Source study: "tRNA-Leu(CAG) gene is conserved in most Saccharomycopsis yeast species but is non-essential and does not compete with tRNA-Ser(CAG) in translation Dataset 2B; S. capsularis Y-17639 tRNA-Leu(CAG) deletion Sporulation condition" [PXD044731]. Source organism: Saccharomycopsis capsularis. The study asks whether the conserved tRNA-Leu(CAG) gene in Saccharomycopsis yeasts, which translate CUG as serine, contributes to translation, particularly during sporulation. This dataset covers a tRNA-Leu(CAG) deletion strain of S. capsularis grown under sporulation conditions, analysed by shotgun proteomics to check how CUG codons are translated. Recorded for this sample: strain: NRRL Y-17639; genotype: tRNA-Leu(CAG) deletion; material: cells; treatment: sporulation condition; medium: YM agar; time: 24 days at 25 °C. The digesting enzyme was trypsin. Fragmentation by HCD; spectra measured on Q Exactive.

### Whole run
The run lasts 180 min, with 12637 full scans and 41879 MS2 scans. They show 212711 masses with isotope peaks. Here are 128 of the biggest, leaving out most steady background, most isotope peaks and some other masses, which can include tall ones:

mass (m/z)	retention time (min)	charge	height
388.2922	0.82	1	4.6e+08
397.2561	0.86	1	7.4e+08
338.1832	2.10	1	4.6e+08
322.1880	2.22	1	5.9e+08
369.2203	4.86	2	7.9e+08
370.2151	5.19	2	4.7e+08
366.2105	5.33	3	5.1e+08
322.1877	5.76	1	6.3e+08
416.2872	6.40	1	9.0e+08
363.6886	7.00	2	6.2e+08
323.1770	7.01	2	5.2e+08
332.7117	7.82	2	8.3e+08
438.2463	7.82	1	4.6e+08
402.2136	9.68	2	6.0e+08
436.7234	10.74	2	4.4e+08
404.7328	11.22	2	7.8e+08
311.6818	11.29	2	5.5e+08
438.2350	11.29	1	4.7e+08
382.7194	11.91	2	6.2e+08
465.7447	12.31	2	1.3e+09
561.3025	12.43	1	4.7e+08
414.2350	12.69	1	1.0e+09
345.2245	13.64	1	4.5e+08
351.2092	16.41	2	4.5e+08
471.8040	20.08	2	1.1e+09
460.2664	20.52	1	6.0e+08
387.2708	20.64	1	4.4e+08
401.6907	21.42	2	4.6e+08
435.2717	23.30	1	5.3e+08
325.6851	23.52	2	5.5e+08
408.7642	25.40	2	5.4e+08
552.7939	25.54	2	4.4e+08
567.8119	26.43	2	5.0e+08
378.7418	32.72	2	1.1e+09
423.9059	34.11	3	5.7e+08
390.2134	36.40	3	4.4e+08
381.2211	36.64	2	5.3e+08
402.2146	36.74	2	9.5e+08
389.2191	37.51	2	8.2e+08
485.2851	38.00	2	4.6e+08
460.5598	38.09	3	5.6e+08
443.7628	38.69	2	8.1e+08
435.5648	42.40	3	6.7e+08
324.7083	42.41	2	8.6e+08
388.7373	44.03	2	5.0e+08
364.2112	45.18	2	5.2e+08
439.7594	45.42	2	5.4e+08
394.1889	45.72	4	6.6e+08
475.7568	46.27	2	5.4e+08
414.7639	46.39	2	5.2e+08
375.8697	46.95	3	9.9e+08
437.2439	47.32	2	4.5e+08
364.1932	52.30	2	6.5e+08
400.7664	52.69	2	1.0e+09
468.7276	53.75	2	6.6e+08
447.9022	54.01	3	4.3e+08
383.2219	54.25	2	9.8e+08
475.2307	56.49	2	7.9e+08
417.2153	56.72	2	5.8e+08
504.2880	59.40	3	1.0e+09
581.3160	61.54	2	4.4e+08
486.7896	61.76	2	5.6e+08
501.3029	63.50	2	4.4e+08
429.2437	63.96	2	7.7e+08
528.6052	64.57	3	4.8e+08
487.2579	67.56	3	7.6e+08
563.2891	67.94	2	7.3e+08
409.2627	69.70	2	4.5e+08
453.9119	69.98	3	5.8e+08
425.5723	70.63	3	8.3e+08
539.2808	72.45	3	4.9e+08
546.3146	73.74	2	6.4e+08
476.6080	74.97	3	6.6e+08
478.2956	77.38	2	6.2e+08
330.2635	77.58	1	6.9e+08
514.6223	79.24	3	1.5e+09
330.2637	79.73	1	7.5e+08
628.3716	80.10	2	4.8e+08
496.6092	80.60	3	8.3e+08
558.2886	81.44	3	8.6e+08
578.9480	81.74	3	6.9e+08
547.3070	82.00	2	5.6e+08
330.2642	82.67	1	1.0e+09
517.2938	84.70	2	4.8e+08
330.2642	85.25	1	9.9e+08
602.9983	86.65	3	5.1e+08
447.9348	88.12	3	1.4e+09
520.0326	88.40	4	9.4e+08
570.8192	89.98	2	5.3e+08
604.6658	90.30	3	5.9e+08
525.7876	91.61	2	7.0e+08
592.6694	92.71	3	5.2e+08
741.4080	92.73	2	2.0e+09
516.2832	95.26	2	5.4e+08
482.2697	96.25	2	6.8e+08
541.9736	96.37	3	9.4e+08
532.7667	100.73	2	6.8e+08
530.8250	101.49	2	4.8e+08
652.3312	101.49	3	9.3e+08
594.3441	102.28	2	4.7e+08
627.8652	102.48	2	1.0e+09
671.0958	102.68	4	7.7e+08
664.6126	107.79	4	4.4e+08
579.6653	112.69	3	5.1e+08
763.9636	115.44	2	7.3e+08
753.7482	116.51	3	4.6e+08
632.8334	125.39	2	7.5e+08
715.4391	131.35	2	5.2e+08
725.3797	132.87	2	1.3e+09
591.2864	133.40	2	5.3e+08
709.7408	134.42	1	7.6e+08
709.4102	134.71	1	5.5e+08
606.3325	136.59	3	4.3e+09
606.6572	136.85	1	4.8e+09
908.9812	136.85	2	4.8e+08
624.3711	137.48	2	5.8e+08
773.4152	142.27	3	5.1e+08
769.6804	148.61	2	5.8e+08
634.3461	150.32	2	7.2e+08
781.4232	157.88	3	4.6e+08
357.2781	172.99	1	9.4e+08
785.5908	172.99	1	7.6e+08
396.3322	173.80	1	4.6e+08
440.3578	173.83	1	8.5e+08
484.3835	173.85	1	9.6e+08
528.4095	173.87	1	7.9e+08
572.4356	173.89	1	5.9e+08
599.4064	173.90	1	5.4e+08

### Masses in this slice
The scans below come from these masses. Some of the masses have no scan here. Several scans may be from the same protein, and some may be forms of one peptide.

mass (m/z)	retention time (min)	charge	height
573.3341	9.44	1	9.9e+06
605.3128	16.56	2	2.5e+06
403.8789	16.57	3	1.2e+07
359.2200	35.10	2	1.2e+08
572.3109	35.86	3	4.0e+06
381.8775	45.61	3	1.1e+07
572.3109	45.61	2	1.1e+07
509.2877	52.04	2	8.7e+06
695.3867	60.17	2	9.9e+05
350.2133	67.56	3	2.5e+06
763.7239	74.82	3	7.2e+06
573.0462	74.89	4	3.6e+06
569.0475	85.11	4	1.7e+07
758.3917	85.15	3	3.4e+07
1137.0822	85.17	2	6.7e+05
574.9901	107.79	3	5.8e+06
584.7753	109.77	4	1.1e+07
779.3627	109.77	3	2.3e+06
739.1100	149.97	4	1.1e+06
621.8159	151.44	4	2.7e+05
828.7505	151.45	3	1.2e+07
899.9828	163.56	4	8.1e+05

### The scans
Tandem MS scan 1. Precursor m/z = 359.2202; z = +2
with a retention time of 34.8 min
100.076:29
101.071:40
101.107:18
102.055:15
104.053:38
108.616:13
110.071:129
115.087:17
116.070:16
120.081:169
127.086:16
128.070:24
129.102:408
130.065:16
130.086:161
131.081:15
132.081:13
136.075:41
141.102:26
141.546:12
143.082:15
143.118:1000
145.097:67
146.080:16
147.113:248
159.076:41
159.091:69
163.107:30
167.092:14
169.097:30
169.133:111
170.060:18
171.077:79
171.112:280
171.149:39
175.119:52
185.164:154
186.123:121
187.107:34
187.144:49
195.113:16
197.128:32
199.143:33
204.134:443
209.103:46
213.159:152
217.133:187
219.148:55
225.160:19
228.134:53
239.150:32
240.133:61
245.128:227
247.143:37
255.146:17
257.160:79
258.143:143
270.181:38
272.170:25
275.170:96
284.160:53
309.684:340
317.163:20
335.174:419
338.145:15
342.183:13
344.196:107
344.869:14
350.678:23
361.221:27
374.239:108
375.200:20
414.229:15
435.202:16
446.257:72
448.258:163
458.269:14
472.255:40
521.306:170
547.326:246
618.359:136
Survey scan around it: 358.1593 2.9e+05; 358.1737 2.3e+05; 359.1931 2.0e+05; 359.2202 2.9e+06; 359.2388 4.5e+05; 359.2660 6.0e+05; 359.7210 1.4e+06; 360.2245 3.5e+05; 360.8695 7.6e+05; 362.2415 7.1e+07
Peak identities: imm(K) = 101.107, imm(M) = 104.053, y1-H2O = 129.102, y1-NH3 = 130.086, a2 = 143.118, y1 = 147.113, b2 = 171.112, internal-VV-CO = 171.149, internal-VL-CO = 185.164, y2-H2O = 186.123, y2-NH3 = 187.107, internal-VV = 199.143, y2 = 204.134, internal-VL = 213.159, b3 = 270.181, y3-H2O = 317.163, y3 = 335.174, y4 = 448.258, y5 = 547.326
Top candidate: AVVLMGK (90%)
From: 60S acidic ribosomal protein P0 (DASC09_061210, A0AAV5QWH3, Saccharomycopsis crataegensis)

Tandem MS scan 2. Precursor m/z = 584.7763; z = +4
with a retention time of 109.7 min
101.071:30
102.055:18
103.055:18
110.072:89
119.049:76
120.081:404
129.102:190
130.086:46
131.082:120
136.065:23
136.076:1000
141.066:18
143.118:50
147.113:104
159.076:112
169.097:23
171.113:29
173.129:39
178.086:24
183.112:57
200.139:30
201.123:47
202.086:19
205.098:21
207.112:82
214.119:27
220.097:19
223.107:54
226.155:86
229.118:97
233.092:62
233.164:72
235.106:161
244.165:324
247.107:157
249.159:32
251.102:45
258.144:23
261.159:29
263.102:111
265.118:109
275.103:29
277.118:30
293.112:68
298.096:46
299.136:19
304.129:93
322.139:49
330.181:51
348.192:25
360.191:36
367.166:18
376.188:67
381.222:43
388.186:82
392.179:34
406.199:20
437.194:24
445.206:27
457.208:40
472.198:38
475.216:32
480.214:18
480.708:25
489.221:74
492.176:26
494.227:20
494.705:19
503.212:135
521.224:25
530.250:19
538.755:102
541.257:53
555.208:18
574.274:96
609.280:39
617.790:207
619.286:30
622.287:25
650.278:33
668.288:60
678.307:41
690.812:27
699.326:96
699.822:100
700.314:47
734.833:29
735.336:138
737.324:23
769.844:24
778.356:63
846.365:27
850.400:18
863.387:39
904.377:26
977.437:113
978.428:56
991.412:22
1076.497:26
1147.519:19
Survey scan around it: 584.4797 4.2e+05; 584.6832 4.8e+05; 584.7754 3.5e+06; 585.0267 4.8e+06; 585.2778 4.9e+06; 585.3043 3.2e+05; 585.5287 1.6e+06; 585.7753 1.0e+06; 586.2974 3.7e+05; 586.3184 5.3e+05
Peak identities: imm(Q) = 101.071, a1 = 102.055, imm(H) = 110.072, imm(F) = 120.081, y1-H2O = 129.102, y1-NH3 = 130.086, internal-SA-CO = 131.082, imm(Y) = 136.076, internal-SA-H2O = 141.066, internal-AV-CO = 143.118, y1 = 147.113, internal-SA = 159.076, internal-AV = 171.113, internal-LS-CO = 173.129, internal-LS-H2O = 183.112, internal-LS = 201.123, internal-AY-CO = 207.112, internal-VN = 214.119, internal-YS-CO = 223.107, y2-H2O = 226.155, internal-LD = 229.118, internal-YS-H2O = 233.092, internal-FL-CO = 233.164, internal-AY = 235.106, y2 = 244.165, internal-YS = 251.102, internal-SAV = 258.144, internal-FL = 261.159, internal-DF = 263.102, a2 = 265.118, b2-H2O = 275.103, b2 = 293.112, internal-HC[Carbamidomethyl] = 298.096, internal-SAY-H2O = 304.129, internal-SAY = 322.139, internal-FLS-H2O = 330.181, internal-FLS = 348.192, internal-LDF = 376.188, y3 = 381.222, b3-H2O = 388.186, internal-YLD = 392.179, b3 = 406.199, y8-NH3++ = 480.708, y8++ = 489.221, internal-GHC[Carbamidomethyl]H = 492.176, b4-H2O = 503.212, b4 = 521.224, y9-NH3++ = 530.250, y9++ = 538.755, y4 = 541.257, y10++ = 574.274, y11-NH3++ = 609.280, y11++ = 617.790, b5-H2O = 650.278, b5 = 668.288, y5 = 678.307, y12-NH3++ = 690.812, y12++ = 699.326, y12++ iso1 = 699.822, y13++ = 734.833, y6 = 735.336, y14-NH3++ = 769.844, y14++ = 778.356, y7-NH3 = 846.365, b7-H2O = 850.400, y7 = 863.387, y8 = 977.437, b17++ = 978.428, y9 = 1076.497
Top candidate: EYLDFLSAYSAVNQGHC[Carbamidomethyl]HPK (99%)
From: Ornithine aminotransferase (DASC09_019330, A0AAV5QID6, Saccharomycopsis crataegensis)

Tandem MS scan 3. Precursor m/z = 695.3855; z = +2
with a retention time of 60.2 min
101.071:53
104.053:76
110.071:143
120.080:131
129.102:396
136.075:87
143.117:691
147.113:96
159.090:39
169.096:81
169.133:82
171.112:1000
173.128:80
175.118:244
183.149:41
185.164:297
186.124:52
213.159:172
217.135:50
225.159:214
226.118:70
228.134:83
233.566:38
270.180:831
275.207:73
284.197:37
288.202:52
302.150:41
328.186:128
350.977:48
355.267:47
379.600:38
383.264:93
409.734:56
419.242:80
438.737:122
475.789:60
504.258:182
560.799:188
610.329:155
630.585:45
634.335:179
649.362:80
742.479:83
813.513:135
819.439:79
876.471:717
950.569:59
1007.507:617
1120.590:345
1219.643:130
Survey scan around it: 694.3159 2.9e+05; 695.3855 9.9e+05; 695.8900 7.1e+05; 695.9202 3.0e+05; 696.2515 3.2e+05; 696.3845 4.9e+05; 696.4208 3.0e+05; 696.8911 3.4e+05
Compared with scan 1, this peptide measures about 672.33 Da heavier. Shared peaks include scan 1's b2 and b3. Shifted by that mass: scan 1's y2 to 876.471 (y7 here), y3 to 1007.507 (y8 here), y4 to 1120.590 (y9 here).
Peak identities: imm(M) = 104.053, a2 = 143.117, b2 = 171.112, y1 = 175.118, internal-VL-CO = 185.164, internal-VL = 213.159, b3 = 270.180, y2 = 288.202, internal-LMG = 302.150, a4 = 355.267, b4 = 383.264, y3 = 419.242, y7++ = 438.737, y8++ = 504.258, y9++ = 560.799, y10++ = 610.329, y5 = 634.335, y7 = 876.471, y8 = 1007.507, y9 = 1120.590
Top candidate: AVVLMGK[Carbamidomethyl]NTMIR (75%)
From: 60S acidic ribosomal protein P0 (DASC09_061210, A0AAV5QWH3, Saccharomycopsis crataegensis), if the peptide is right

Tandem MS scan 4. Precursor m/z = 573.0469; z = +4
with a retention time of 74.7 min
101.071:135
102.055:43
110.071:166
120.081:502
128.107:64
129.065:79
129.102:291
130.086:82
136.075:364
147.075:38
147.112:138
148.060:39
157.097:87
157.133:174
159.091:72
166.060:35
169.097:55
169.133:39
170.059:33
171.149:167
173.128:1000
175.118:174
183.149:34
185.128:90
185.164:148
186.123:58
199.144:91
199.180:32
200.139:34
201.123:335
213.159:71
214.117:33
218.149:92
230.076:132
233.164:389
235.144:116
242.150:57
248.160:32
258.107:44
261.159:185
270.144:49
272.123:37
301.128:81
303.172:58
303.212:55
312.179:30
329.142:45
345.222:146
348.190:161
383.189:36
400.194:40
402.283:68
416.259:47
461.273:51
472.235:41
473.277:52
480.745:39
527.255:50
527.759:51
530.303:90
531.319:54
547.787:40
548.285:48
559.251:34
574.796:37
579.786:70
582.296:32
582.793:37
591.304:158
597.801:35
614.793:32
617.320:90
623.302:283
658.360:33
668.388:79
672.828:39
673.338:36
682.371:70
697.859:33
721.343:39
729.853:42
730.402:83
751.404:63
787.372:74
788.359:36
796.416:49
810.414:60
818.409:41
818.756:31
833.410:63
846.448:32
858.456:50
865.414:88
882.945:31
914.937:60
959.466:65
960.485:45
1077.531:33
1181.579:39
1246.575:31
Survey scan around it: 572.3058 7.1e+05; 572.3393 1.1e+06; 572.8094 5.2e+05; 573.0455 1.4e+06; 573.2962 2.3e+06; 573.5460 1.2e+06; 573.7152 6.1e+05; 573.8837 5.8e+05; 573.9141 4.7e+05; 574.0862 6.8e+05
Peak identities: imm(Q) = 101.071, imm(E) = 102.055, imm(H) = 110.071, imm(F) = 120.081, y1-H2O = 129.102, y1-NH3 = 130.086, y1 = 147.112, a2 = 173.128, b2 = 201.123, internal-GVD = 272.123, y2 = 303.212, internal-VDN = 329.142, b3 = 348.190, y3 = 402.283, b4 = 461.273, y7++ = 472.235, y8-NH3++ = 527.759, y4 = 531.319, y9-CH4SO++ = 547.787, y9-CH4SO++ iso1 = 548.285, y9++ = 579.786, y10-CH4SO++ = 591.304, y10-NH3++ = 614.793, y10++ = 623.302, y5 = 668.388, y11++ = 672.828, y12-CH4SO++ = 697.859, y12-NH3++ = 721.343, y12++ = 729.853, y13++ = 787.372, y15-CH4SO++ = 833.410, y15++ = 865.414, y16-CH4SO++ = 882.945, y16++ = 914.937
Top candidate: SIFIVGVDNVSSQQM[Oxidation]HEVRK (99%)
From: 60S acidic ribosomal protein P0 (DASC09_061210, A0AAV5QWH3, Saccharomycopsis crataegensis)

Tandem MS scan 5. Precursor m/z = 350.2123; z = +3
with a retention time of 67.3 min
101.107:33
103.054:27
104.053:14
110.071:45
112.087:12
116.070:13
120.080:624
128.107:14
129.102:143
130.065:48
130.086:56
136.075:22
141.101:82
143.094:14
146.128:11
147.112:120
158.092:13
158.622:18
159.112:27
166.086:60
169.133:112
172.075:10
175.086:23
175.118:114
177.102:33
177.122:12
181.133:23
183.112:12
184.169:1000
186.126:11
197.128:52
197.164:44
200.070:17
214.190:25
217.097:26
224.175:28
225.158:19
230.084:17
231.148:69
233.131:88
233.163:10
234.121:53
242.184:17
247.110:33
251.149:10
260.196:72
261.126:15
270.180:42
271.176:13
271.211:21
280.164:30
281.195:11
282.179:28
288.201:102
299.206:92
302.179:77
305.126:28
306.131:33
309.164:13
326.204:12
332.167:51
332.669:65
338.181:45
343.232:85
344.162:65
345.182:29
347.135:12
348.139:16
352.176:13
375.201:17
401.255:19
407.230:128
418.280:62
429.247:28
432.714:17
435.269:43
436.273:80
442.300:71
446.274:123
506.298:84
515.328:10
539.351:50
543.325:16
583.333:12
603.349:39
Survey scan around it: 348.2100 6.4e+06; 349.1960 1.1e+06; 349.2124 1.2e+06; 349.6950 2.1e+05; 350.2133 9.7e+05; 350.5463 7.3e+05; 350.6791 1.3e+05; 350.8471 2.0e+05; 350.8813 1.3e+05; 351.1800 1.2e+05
Peak identities: a1 = 101.107, imm(M) = 104.053, imm(F) = 120.080, y1-H2O = 129.102, y1-NH3 = 130.086, b3-H2O++ = 141.101, y1 = 147.112, a2 = 214.190, b2-H2O = 224.175, b2-NH3 = 225.158, b2 = 242.184, y2 = 260.196, y5-CH4SO++ = 270.180, a3 = 271.211, b3-H2O = 281.195, b3-NH3 = 282.179, b3 = 299.206, y5++ = 302.179, y3-CH4SO = 343.232, internal-PVM[Oxidation] = 344.162, y3 = 407.230, a4 = 418.280, b4-NH3 = 429.247, y4-CH4SO = 442.300, b4 = 446.274, y4 = 506.298, a5 = 515.328, y5-CH4SO = 539.351, b5 = 543.325, y5 = 603.349
Top candidate: KIGFPVM[Oxidation]IK (99%)
From: Acetyl-CoA carboxylase (DASC09_011690, A0AAV5QGQ6, Saccharomycopsis crataegensis)

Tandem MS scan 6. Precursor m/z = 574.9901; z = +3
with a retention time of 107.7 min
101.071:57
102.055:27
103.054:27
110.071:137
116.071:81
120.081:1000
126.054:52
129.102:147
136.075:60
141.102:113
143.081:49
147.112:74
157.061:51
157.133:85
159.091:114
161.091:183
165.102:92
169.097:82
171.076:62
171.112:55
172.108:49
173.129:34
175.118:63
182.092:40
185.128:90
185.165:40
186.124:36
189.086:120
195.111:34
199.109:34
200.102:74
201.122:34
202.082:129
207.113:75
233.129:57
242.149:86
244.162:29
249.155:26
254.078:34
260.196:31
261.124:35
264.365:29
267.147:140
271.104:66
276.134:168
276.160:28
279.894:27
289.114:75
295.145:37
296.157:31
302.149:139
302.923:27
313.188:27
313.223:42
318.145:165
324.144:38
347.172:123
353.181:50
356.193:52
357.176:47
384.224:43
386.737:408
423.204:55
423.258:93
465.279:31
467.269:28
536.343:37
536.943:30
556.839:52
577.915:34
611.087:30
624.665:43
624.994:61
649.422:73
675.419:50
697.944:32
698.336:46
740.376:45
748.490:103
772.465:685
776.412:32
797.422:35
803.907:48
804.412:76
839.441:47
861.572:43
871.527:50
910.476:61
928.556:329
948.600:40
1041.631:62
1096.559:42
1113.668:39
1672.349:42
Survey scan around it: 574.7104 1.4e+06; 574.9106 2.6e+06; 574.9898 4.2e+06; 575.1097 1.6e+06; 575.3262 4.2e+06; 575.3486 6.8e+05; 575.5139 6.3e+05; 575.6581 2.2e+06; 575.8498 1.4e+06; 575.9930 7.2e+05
Peak identities: imm(Q) = 101.071, imm(F) = 120.081, internal-AI-CO = 157.133, a2 = 161.091, b2-H2O = 171.076, internal-IG = 171.112, internal-QA-CO = 172.108, y1 = 175.118, internal-AI = 185.128, y3-H2O++ = 186.124, b2 = 189.086, internal-PT = 199.109, internal-QA = 200.102, internal-AIG = 242.149, internal-FF-CO = 267.147, internal-FQ = 276.134, internal-FF = 295.145, internal-QAI = 313.188, b3-H2O = 318.145, internal-FQA = 347.172, internal-PTK[Carbamidomethyl] = 384.224, y6++ = 386.737, internal-FFQ = 423.204, y10++ = 556.839, y5 = 675.419, y6 = 772.465, y7 = 871.527, y8 = 928.556, y9 = 1041.631
Top candidate: TSFFQAIGVPTK[Carbamidomethyl]ITR (70%)
From: 60S acidic ribosomal protein P0 (DASC09_061210, A0AAV5QWH3, Saccharomycopsis crataegensis), if the peptide is right

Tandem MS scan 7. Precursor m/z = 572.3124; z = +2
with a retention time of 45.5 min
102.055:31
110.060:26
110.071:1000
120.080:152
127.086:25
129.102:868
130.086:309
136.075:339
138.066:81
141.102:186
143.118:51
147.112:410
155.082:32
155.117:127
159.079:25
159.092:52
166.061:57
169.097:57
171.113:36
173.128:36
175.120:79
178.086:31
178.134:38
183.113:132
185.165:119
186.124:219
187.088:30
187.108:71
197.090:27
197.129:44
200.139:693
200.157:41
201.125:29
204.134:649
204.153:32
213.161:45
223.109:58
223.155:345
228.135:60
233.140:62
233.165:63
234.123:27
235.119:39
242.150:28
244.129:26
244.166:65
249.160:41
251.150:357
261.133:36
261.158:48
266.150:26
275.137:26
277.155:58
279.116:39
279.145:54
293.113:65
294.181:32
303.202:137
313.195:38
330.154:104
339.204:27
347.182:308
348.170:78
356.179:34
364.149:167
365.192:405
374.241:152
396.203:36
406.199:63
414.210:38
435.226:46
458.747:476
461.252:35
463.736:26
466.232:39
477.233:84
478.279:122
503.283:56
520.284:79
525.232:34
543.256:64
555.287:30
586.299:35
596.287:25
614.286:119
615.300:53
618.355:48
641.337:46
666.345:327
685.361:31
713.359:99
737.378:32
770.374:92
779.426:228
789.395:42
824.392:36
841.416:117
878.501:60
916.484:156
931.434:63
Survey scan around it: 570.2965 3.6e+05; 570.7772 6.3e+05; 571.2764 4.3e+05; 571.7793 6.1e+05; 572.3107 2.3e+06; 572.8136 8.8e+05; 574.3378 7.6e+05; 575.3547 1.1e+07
Peak identities: imm(E) = 102.055, imm(H) = 110.071, y1-H2O = 129.102, y1-NH3 = 130.086, imm(Y) = 136.075, internal-AV-CO = 143.118, y1 = 147.112, internal-AV = 171.113, y2-H2O = 186.124, y2-NH3 = 187.108, a2 = 200.139, y2 = 204.134, internal-IH-CO = 223.155, b2 = 228.135, internal-IY-CO = 249.160, internal-IH = 251.150, internal-IY = 277.155, internal-YE = 293.113, y3 = 303.202, b3-H2O = 347.182, b3-NH3 = 348.170, internal-YEA = 364.149, b3 = 365.192, y4 = 374.241, internal-IYE = 406.199, internal-HIY = 414.210, y8++ = 458.747, b4-NH3 = 461.252, internal-IYEA = 477.233, b4 = 478.279, y5 = 503.283, internal-HIYE = 543.256, b5 = 641.337, y6 = 666.345, b6 = 770.374, y7 = 779.426, b7-NH3 = 824.392, b7 = 841.416, y8 = 916.484
Top candidate: NIHIYEAVGK (99%)
From: Acetyl-CoA carboxylase (DASC09_011690, A0AAV5QGQ6, Saccharomycopsis crataegensis)

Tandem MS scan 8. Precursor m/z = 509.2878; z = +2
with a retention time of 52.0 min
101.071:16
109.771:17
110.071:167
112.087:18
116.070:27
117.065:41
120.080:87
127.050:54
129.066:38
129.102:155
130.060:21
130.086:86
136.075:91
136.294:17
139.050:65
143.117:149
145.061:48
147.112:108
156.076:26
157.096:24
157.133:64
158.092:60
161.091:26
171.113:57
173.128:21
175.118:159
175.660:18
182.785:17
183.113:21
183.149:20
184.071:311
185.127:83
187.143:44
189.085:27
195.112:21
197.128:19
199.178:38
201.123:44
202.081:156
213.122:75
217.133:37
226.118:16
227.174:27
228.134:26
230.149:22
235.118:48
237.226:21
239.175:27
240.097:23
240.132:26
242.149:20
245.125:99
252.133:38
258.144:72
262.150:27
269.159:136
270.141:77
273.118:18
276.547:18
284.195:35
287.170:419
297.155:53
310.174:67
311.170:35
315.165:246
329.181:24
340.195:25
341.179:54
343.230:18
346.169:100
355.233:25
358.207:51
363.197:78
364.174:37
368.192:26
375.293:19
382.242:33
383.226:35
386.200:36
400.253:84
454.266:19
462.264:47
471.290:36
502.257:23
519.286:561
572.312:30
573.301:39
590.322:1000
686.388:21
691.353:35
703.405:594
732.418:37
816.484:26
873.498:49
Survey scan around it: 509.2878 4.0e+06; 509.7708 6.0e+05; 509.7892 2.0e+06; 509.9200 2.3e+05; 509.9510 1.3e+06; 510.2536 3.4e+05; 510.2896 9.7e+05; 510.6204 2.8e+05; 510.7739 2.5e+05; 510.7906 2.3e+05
Peak identities: internal-AG-CO = 101.071, imm(R-NH3) = 112.087, a2 = 117.065, b2-H2O = 127.050, internal-AG = 129.066, internal-GV-CO = 129.102, internal-GL-CO = 143.117, b2 = 145.061, internal-GV = 157.096, internal-IA-CO = 157.133, y1-NH3 = 158.092, internal-TS-CO = 161.091, internal-GL = 171.113, internal-VT-CO = 173.128, y1 = 175.118, internal-VT-H2O = 183.113, b3-H2O = 184.071, internal-IA = 185.127, internal-TS = 189.085, internal-LI-CO = 199.178, internal-VT = 201.123, b3 = 202.081, internal-LI = 227.174, internal-AGV = 228.134, internal-SGL-H2O = 240.132, internal-IAG = 242.149, y2-NH3 = 245.125, internal-SGL = 258.144, y2 = 262.150, internal-GLI = 284.195, a4 = 287.170, b4-H2O = 297.155, b4 = 315.165, internal-AGVT = 329.181, y3-NH3 = 346.169, internal-GLIA = 355.233, y3 = 363.197, y4 = 462.264, y5-NH3 = 502.257, y5 = 519.286, y6-H2O = 572.312, y6-NH3 = 573.301, y6 = 590.322, y7 = 703.405, y8 = 816.484
Top candidate: GSGLIAGVTSR (99%)
From: Acetyl-CoA carboxylase (DASC09_011690, A0AAV5QGQ6, Saccharomycopsis crataegensis)

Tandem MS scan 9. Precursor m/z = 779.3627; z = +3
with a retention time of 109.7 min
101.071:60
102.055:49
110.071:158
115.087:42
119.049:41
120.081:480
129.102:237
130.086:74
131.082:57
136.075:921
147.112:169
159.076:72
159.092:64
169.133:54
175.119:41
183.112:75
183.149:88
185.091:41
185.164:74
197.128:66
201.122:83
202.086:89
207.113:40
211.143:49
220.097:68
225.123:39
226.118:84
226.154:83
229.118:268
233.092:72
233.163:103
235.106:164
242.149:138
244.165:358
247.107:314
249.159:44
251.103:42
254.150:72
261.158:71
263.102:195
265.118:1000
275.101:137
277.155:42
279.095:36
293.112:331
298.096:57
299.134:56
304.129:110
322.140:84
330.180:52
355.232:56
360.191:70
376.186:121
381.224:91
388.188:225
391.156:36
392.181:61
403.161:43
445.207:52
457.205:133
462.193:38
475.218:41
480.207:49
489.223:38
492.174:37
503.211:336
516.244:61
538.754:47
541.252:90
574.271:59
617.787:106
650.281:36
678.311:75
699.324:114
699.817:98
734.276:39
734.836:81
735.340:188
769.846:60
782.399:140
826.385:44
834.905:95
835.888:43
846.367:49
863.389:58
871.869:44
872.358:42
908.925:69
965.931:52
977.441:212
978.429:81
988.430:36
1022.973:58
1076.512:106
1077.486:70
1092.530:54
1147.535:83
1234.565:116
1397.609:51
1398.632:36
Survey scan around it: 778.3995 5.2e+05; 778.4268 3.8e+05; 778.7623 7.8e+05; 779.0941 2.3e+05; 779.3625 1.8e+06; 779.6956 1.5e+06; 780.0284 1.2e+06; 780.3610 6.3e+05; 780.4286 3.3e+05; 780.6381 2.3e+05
The same neutral mass as scan 2, at another charge and at about the same time. The peaks in common include that scan's y8, y8++, y9, y9++, y10++, y11++, y12++ and y13++.
Peak identities: imm(Q) = 101.071, a1 = 102.055, imm(H) = 110.071, imm(F) = 120.081, y1-H2O = 129.102, y1-NH3 = 130.086, internal-SA-CO = 131.082, imm(Y) = 136.075, y1 = 147.112, internal-SA = 159.076, internal-LS-H2O = 183.112, internal-LS = 201.122, internal-AY-CO = 207.113, y2-H2O = 226.154, internal-LD = 229.118, internal-YS-H2O = 233.092, internal-FL-CO = 233.163, internal-AY = 235.106, y2 = 244.165, internal-YL-CO = 249.159, internal-YS = 251.103, internal-FL = 261.158, internal-DF = 263.102, a2 = 265.118, b2-H2O = 275.101, internal-YL = 277.155, b2 = 293.112, internal-HC[Carbamidomethyl] = 298.096, internal-SAY-H2O = 304.129, internal-SAY = 322.140, internal-LDF = 376.186, y3 = 381.224, b3-H2O = 388.188, internal-YLD = 392.181, y8++ = 489.223, internal-GHC[Carbamidomethyl]H = 492.174, b4-H2O = 503.211, y9++ = 538.754, y4 = 541.252, y10++ = 574.271, y11++ = 617.787, b5-H2O = 650.281, y5 = 678.311, y12++ = 699.324, y13++ = 734.836, y6 = 735.340, y14-NH3++ = 769.846, y15-NH3++ = 826.385, y15++ = 834.905, y7-NH3 = 846.367, y7 = 863.389, y17++ = 965.931, y8 = 977.441, b17++ = 978.429, y9 = 1076.512, y10 = 1147.535, y11 = 1234.565
Top candidate: EYLDFLSAYSAVNQGHC[Carbamidomethyl]HPK (99%)
From: Ornithine aminotransferase (DASC09_019330, A0AAV5QID6, Saccharomycopsis crataegensis)

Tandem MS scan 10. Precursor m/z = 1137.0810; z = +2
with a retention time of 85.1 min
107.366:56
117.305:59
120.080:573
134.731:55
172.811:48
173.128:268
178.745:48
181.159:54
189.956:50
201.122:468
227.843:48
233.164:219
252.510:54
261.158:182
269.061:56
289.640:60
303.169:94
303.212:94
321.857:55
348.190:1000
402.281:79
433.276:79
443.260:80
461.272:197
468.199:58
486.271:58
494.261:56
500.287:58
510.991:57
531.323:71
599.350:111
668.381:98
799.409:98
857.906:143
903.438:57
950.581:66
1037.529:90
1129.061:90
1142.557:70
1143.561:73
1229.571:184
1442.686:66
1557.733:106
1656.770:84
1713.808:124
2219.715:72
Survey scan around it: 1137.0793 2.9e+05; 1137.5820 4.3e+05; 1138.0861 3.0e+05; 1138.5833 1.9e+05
Against scan 4, the neutral mass is about 16.01 Da lighter. Recurring here: scan 4's b2, b3, b4, y2, y3, y4 and y5.
Peak identities: imm(F) = 120.080, a2 = 173.128, b2 = 201.122, internal-IF-CO = 233.164, internal-IF = 261.158, y2 = 303.212, b3 = 348.190, y3 = 402.281, a4 = 433.276, b4-H2O = 443.260, b4 = 461.272, y4 = 531.323, b6-H2O = 599.350, y5 = 668.381, y6 = 799.409, y8-H2O = 1037.529, y9 = 1142.557, y9 iso1 = 1143.561, y13 = 1557.733, y15 = 1713.808
Top candidate: SIFIVGVDNVSSQQMHEVRK (90%)
From: 60S acidic ribosomal protein P0 (DASC09_061210, A0AAV5QWH3, Saccharomycopsis crataegensis)

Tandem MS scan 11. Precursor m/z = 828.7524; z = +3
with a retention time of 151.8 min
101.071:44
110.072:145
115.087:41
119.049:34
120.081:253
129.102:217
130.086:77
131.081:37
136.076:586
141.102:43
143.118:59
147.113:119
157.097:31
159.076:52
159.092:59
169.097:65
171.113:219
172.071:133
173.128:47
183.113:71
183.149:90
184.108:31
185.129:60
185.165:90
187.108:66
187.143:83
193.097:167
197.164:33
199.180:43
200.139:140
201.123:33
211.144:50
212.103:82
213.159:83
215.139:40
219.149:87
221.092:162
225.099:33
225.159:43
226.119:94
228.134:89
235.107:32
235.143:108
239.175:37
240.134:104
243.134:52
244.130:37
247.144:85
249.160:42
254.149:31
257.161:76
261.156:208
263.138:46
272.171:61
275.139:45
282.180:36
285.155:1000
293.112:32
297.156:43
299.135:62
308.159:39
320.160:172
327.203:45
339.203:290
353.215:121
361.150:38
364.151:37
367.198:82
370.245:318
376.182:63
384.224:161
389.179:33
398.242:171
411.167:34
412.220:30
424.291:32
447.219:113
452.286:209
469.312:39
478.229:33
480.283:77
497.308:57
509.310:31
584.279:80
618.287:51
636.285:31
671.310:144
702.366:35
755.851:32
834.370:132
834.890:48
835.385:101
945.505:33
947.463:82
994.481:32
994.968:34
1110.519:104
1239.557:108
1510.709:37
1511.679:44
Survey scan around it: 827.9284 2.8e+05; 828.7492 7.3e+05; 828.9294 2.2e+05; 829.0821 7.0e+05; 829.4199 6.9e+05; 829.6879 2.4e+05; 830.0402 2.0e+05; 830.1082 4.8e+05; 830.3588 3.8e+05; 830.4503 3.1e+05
Peak identities: imm(H) = 110.072, y1-H2O = 129.102, y1-NH3 = 130.086, y2++ = 131.081, imm(Y) = 136.076, a2 = 143.118, y1 = 147.113, internal-VG = 157.097, internal-SA = 159.076, internal-VS-H2O = 169.097, b2 = 171.113, internal-GN = 172.071, internal-LV-CO = 185.165, internal-VS = 187.108, internal-TI-CO = 187.143, internal-GY-CO = 193.097, internal-NL-CO = 200.139, internal-LV = 213.159, internal-TI = 215.139, internal-GY = 221.092, internal-SH = 225.099, internal-NL = 228.134, internal-YV-CO = 235.143, internal-IE = 243.134, y2-NH3 = 244.130, a3 = 257.161, y2 = 261.156, internal-YV = 263.138, b3 = 285.155, internal-EY = 293.112, internal-VGY = 320.160, internal-NLV = 327.203, a4 = 370.245, y3 = 376.182, internal-GNLV = 384.224, b4 = 398.242, y4 = 447.219, a5 = 469.312, b5-NH3 = 480.283, b5 = 497.308, y5 = 584.279, y6 = 671.310, y7 = 834.370, y15++ = 834.890, y8 = 947.463, y18++ = 994.481, y9 = 1110.519, y10 = 1239.557, y13 = 1510.709
Top candidate: LGNLVGYVSAGTIEYLYSHADNK (99%)
From: Acetyl-CoA carboxylase (DASC09_011690, A0AAV5QGQ6, Saccharomycopsis crataegensis)

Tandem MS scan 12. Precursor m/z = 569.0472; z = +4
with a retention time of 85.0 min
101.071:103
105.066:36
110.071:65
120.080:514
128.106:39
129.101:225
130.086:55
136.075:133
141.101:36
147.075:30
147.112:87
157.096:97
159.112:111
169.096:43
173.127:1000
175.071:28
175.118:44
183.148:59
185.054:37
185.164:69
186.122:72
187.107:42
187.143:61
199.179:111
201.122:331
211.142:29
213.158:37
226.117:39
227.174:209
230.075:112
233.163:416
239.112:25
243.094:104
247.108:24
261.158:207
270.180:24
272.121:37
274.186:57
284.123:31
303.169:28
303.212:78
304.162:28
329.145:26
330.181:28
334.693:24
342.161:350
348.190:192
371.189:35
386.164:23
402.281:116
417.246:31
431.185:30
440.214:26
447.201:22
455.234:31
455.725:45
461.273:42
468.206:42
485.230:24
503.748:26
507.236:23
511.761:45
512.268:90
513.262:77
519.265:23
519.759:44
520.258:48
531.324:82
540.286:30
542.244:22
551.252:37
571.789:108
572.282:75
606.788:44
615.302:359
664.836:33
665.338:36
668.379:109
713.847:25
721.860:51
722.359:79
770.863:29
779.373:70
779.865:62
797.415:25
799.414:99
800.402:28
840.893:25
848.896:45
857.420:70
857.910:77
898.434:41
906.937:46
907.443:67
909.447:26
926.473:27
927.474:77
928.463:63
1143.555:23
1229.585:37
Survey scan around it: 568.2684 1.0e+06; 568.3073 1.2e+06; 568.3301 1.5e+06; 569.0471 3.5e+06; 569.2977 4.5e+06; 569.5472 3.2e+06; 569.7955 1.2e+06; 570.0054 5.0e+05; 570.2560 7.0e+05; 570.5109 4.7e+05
Same neutral mass as scan 10, at another charge and at about the same time. Shared peaks include that scan's b2, b3, b4, y2, y3, y4, y5 and y6.
Peak identities: imm(Q) = 101.071, imm(H) = 110.071, imm(F) = 120.080, y1-H2O = 129.101, y1-NH3 = 130.086, internal-SS-CO = 147.075, y1 = 147.112, internal-VG = 157.096, internal-VS-CO = 159.112, internal-VS-H2O = 169.096, a2 = 173.127, internal-SS = 175.071, internal-IV-CO = 185.164, internal-VS = 187.107, b2 = 201.122, internal-IV = 213.158, internal-DN = 230.075, internal-IF-CO = 233.163, internal-IF = 261.158, internal-IVG = 270.180, internal-GVD = 272.121, y2 = 303.212, internal-VDN = 329.145, b3-H2O = 330.181, y5++ = 334.693, b3 = 348.190, internal-VGVD = 371.189, internal-GVDN = 386.164, y3 = 402.281, internal-FIVG = 417.246, internal-SSQQ = 431.185, y7-H2O++ = 455.234, y7-NH3++ = 455.725, b4 = 461.273, y8-H2O++ = 519.265, y8-NH3++ = 519.759, y8-NH3++ iso1 = 520.258, y4 = 531.324, y9++ = 571.789, y10-NH3++ = 606.788, y10++ = 615.302, y11++ = 664.836, y11++ iso1 = 665.338, y5 = 668.379, y12++ = 721.860, y12++ iso1 = 722.359, y13-NH3++ = 770.863, y13++ = 779.373, y6 = 799.414, y15-NH3++ = 848.896, y15++ = 857.420, y16-NH3++ = 898.434, y16++ = 906.937, y16++ iso1 = 907.443, y7 = 927.474, b9-NH3 = 928.463, y10 = 1229.585
Top candidate: SIFIVGVDNVSSQQMHEVRK (99%)
From: 60S acidic ribosomal protein P0 (DASC09_061210, A0AAV5QWH3, Saccharomycopsis crataegensis)

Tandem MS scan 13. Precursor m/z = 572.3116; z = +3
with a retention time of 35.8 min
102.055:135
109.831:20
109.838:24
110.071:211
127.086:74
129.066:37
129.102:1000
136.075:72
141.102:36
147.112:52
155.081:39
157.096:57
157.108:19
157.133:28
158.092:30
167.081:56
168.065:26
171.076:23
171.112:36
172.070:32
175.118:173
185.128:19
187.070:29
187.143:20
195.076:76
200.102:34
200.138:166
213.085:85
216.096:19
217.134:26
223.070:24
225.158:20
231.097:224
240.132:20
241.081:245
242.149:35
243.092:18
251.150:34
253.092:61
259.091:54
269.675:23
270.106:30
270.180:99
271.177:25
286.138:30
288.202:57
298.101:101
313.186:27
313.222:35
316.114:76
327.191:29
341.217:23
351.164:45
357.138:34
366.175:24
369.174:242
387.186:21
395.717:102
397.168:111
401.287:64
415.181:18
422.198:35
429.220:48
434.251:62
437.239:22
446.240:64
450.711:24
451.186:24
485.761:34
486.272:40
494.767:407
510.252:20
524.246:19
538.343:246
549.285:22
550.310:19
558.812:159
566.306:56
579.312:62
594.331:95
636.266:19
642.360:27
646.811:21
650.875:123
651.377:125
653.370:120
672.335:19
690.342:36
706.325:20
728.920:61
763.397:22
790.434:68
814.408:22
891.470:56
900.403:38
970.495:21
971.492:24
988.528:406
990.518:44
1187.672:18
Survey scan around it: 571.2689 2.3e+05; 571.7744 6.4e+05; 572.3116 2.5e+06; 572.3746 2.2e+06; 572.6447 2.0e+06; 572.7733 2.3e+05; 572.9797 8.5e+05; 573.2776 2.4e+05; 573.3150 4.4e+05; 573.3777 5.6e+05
Peak identities: nothing assigned
Top candidate: not identified

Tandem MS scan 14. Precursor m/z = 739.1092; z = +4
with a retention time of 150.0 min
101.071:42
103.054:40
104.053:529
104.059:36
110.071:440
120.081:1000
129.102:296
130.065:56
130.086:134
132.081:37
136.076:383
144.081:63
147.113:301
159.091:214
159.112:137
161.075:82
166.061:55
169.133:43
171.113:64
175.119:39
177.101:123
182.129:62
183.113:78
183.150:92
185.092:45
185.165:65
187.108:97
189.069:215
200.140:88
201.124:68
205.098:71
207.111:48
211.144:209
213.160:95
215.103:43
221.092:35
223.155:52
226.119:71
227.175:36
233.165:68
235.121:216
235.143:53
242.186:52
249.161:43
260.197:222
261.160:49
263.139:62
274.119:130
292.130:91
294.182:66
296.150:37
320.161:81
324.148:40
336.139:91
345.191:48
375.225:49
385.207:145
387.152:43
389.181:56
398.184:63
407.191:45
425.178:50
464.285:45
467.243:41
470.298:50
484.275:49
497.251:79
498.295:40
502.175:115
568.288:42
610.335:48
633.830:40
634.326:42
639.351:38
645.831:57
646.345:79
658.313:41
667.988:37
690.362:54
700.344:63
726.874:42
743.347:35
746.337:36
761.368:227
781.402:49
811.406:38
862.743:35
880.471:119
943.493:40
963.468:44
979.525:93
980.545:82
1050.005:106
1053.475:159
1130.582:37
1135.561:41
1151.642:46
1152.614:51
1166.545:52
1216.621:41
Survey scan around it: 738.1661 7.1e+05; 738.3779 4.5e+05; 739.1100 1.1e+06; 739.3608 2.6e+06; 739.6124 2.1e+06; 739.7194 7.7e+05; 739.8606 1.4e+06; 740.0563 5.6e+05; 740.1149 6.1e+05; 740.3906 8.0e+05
Peak identities: imm(M) = 104.053, imm(H) = 110.071, imm(F) = 120.081, y1-H2O = 129.102, y1-NH3 = 130.086, imm(Y) = 136.076, y1 = 147.113, imm(W) = 159.091, internal-SV-CO = 159.112, a2 = 161.075, internal-GL = 171.113, internal-GF-CO = 177.101, internal-LP-CO = 183.150, internal-PS = 185.092, internal-VI-CO = 185.165, internal-SV = 187.108, b2 = 189.069, internal-GF = 205.098, internal-LP = 211.144, internal-VI = 213.160, internal-YG = 221.092, internal-PH = 235.121, internal-VY-CO = 235.143, y2-H2O = 242.186, y2 = 260.197, internal-VY = 263.139, internal-GFS-H2O = 274.119, internal-GFS = 292.130, internal-VYG = 320.161, y6-NH3++ = 324.148, b3 = 336.139, y3 = 375.225, internal-PSSD = 387.152, internal-PHY = 398.184, internal-SVYG = 407.191, internal-PHYV = 497.251, internal-PSSDD = 502.175, internal-PHYVI = 610.335, b16+++ = 634.326, y16+++ = 667.988, y17+++ = 700.344, y7-H2O = 743.347, y7 = 761.368, y20+++ = 811.406, y17++ = 1050.005, y9 = 1053.475, y10 = 1166.545, y20++ = 1216.621
Top candidate: MGFSVYGLPHYVIWHIYEPSSDDLK (90%)
From: Anp1 protein (DASC09_046970, A0AAV5QSJ7, Saccharomycopsis crataegensis)

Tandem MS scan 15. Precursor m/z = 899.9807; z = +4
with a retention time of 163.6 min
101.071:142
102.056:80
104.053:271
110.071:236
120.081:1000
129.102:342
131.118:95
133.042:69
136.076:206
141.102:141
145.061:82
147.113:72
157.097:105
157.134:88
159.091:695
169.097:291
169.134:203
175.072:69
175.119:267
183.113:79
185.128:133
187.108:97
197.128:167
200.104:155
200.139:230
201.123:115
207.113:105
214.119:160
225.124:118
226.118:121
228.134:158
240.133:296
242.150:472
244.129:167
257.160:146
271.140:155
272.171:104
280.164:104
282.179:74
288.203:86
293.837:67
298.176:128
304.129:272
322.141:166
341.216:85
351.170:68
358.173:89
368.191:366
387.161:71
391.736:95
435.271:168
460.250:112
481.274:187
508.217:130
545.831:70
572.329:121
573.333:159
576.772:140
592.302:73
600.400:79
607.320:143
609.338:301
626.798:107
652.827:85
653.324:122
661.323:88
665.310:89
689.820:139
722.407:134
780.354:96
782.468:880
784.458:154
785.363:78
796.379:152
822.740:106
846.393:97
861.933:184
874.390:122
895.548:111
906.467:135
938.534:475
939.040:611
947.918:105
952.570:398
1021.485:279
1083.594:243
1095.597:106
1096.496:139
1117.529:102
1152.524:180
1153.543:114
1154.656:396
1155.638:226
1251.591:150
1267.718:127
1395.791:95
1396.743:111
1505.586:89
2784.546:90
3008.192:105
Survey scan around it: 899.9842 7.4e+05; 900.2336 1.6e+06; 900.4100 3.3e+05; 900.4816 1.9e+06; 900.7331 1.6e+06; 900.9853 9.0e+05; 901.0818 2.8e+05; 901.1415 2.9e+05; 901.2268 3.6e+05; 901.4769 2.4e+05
Peak identities: imm(Q) = 101.071, imm(E) = 102.056, imm(M) = 104.053, imm(H) = 110.071, imm(F) = 120.081, y1 = 175.119, b2-NH3 = 225.124, internal-VSG-H2O = 226.118, internal-PAA = 240.133, b2 = 242.150, internal-VSG = 244.129, internal-GVN = 271.140, internal-LPA = 282.179, y2 = 288.203, b3 = 341.216, internal-SGVN = 358.173, internal-PAAQ = 368.191, y6++ = 391.736, y3 = 435.271, internal-PAAQL = 481.274, y4 = 572.329, b10++ = 576.772, b5 = 607.320, internal-PAAQLQ = 609.338, b13-NH3++ = 689.820, y6 = 782.468, b15-NH3++ = 796.379, y7 = 895.548, y17++ = 938.534, y17++ iso1 = 939.040, y8 = 952.570, b9 = 1021.485, y9 = 1083.594, b10 = 1152.524, y10 = 1154.656, b11 = 1251.591, y11 = 1267.718, y12 = 1395.791, y26++ = 1396.743
Top candidate: LQVEHPTSEMVSGVNLPAAQLQIAMGIPLHFIR (99%)
From: Acetyl-CoA carboxylase (DASC09_011690, A0AAV5QGQ6, Saccharomycopsis crataegensis)

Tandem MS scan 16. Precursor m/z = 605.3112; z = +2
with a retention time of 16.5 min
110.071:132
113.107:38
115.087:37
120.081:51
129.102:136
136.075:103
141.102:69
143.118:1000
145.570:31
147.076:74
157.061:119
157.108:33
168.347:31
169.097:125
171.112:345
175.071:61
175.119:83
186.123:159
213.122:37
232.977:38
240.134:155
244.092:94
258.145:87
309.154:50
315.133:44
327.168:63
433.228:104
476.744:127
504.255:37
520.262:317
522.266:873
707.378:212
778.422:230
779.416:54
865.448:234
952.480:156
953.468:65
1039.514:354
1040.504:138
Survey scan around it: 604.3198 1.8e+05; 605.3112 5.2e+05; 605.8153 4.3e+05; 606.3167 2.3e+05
Peak identities: imm(Y) = 136.075, a2 = 143.118, internal-SS-CO = 147.076, internal-SS-H2O = 157.061, y1-H2O = 157.108, b2 = 171.112, internal-SS = 175.071, y1 = 175.119, b3-H2O = 240.134, b3 = 258.145, b4-H2O = 327.168, y7++ = 433.228, y8++ = 476.744, y4-H2O = 504.255, y9++ = 520.262, y4 = 522.266, y5 = 707.378, y6 = 778.422, y7 = 865.448, y8 = 952.480, y9 = 1039.514
Top candidate: GISSSAK[Carbamidomethyl]PYSR (90%)
From: Ribosomal 40S subunit protein S13 (DASC09_018240, A0AAV5QJ95, Saccharomycopsis crataegensis)

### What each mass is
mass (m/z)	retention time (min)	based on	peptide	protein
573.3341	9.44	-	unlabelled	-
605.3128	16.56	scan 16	GISSSAK[Carbamidomethyl]PYSR	Ribosomal 40S subunit protein S13 (A0AAV5QJ95)
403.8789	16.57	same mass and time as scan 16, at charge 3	GISSSAK[Carbamidomethyl]PYSR	Ribosomal 40S subunit protein S13 (A0AAV5QJ95)
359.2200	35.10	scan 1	AVVLMGK	60S acidic ribosomal protein P0 (A0AAV5QWH3)
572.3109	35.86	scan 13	unlabelled	-
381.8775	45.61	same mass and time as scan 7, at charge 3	NIHIYEAVGK	Acetyl-CoA carboxylase (A0AAV5QGQ6)
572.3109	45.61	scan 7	NIHIYEAVGK	Acetyl-CoA carboxylase (A0AAV5QGQ6)
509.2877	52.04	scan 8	GSGLIAGVTSR	Acetyl-CoA carboxylase (A0AAV5QGQ6)
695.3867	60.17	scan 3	AVVLMGK[Carbamidomethyl]NTMIR (uncertain)	60S acidic ribosomal protein P0 (A0AAV5QWH3), if the peptide is right
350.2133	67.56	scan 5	KIGFPVM[Oxidation]IK	Acetyl-CoA carboxylase (A0AAV5QGQ6)
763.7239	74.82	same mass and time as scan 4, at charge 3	SIFIVGVDNVSSQQM[Oxidation]HEVRK	60S acidic ribosomal protein P0 (A0AAV5QWH3)
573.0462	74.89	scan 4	SIFIVGVDNVSSQQM[Oxidation]HEVRK	60S acidic ribosomal protein P0 (A0AAV5QWH3)
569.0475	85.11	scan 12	SIFIVGVDNVSSQQMHEVRK	60S acidic ribosomal protein P0 (A0AAV5QWH3)
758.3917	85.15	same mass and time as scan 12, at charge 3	SIFIVGVDNVSSQQMHEVRK	60S acidic ribosomal protein P0 (A0AAV5QWH3)
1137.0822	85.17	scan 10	SIFIVGVDNVSSQQMHEVRK	60S acidic ribosomal protein P0 (A0AAV5QWH3)
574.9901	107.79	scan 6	TSFFQAIGVPTK[Carbamidomethyl]ITR (uncertain)	60S acidic ribosomal protein P0 (A0AAV5QWH3), if the peptide is right
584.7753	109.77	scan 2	EYLDFLSAYSAVNQGHC[Carbamidomethyl]HPK	Ornithine aminotransferase (A0AAV5QID6)
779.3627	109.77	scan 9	EYLDFLSAYSAVNQGHC[Carbamidomethyl]HPK	Ornithine aminotransferase (A0AAV5QID6)
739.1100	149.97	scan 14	MGFSVYGLPHYVIWHIYEPSSDDLK	Anp1 protein (A0AAV5QSJ7)
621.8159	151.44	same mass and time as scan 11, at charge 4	LGNLVGYVSAGTIEYLYSHADNK	Acetyl-CoA carboxylase (A0AAV5QGQ6)
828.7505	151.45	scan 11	LGNLVGYVSAGTIEYLYSHADNK	Acetyl-CoA carboxylase (A0AAV5QGQ6)
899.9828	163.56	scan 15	LQVEHPTSEMVSGVNLPAAQLQIAMGIPLHFIR	Acetyl-CoA carboxylase (A0AAV5QGQ6)

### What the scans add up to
- Scans 1, 4, 10 and 12: 2 peptides of 60S acidic ribosomal protein P0 (DASC09_061210, A0AAV5QWH3, Saccharomycopsis crataegensis). These scans cover residues 24-43 and 49-55 of its 310 residues. Scans 3 and 6 may belong here too.
- Scans 5, 7, 8, 11 and 15: 5 peptides of Acetyl-CoA carboxylase (DASC09_011690, A0AAV5QGQ6, Saccharomycopsis crataegensis). These scans cover residues 237-245, 345-367, 377-409, 1316-1325 and 1700-1710 of its 2227 residues.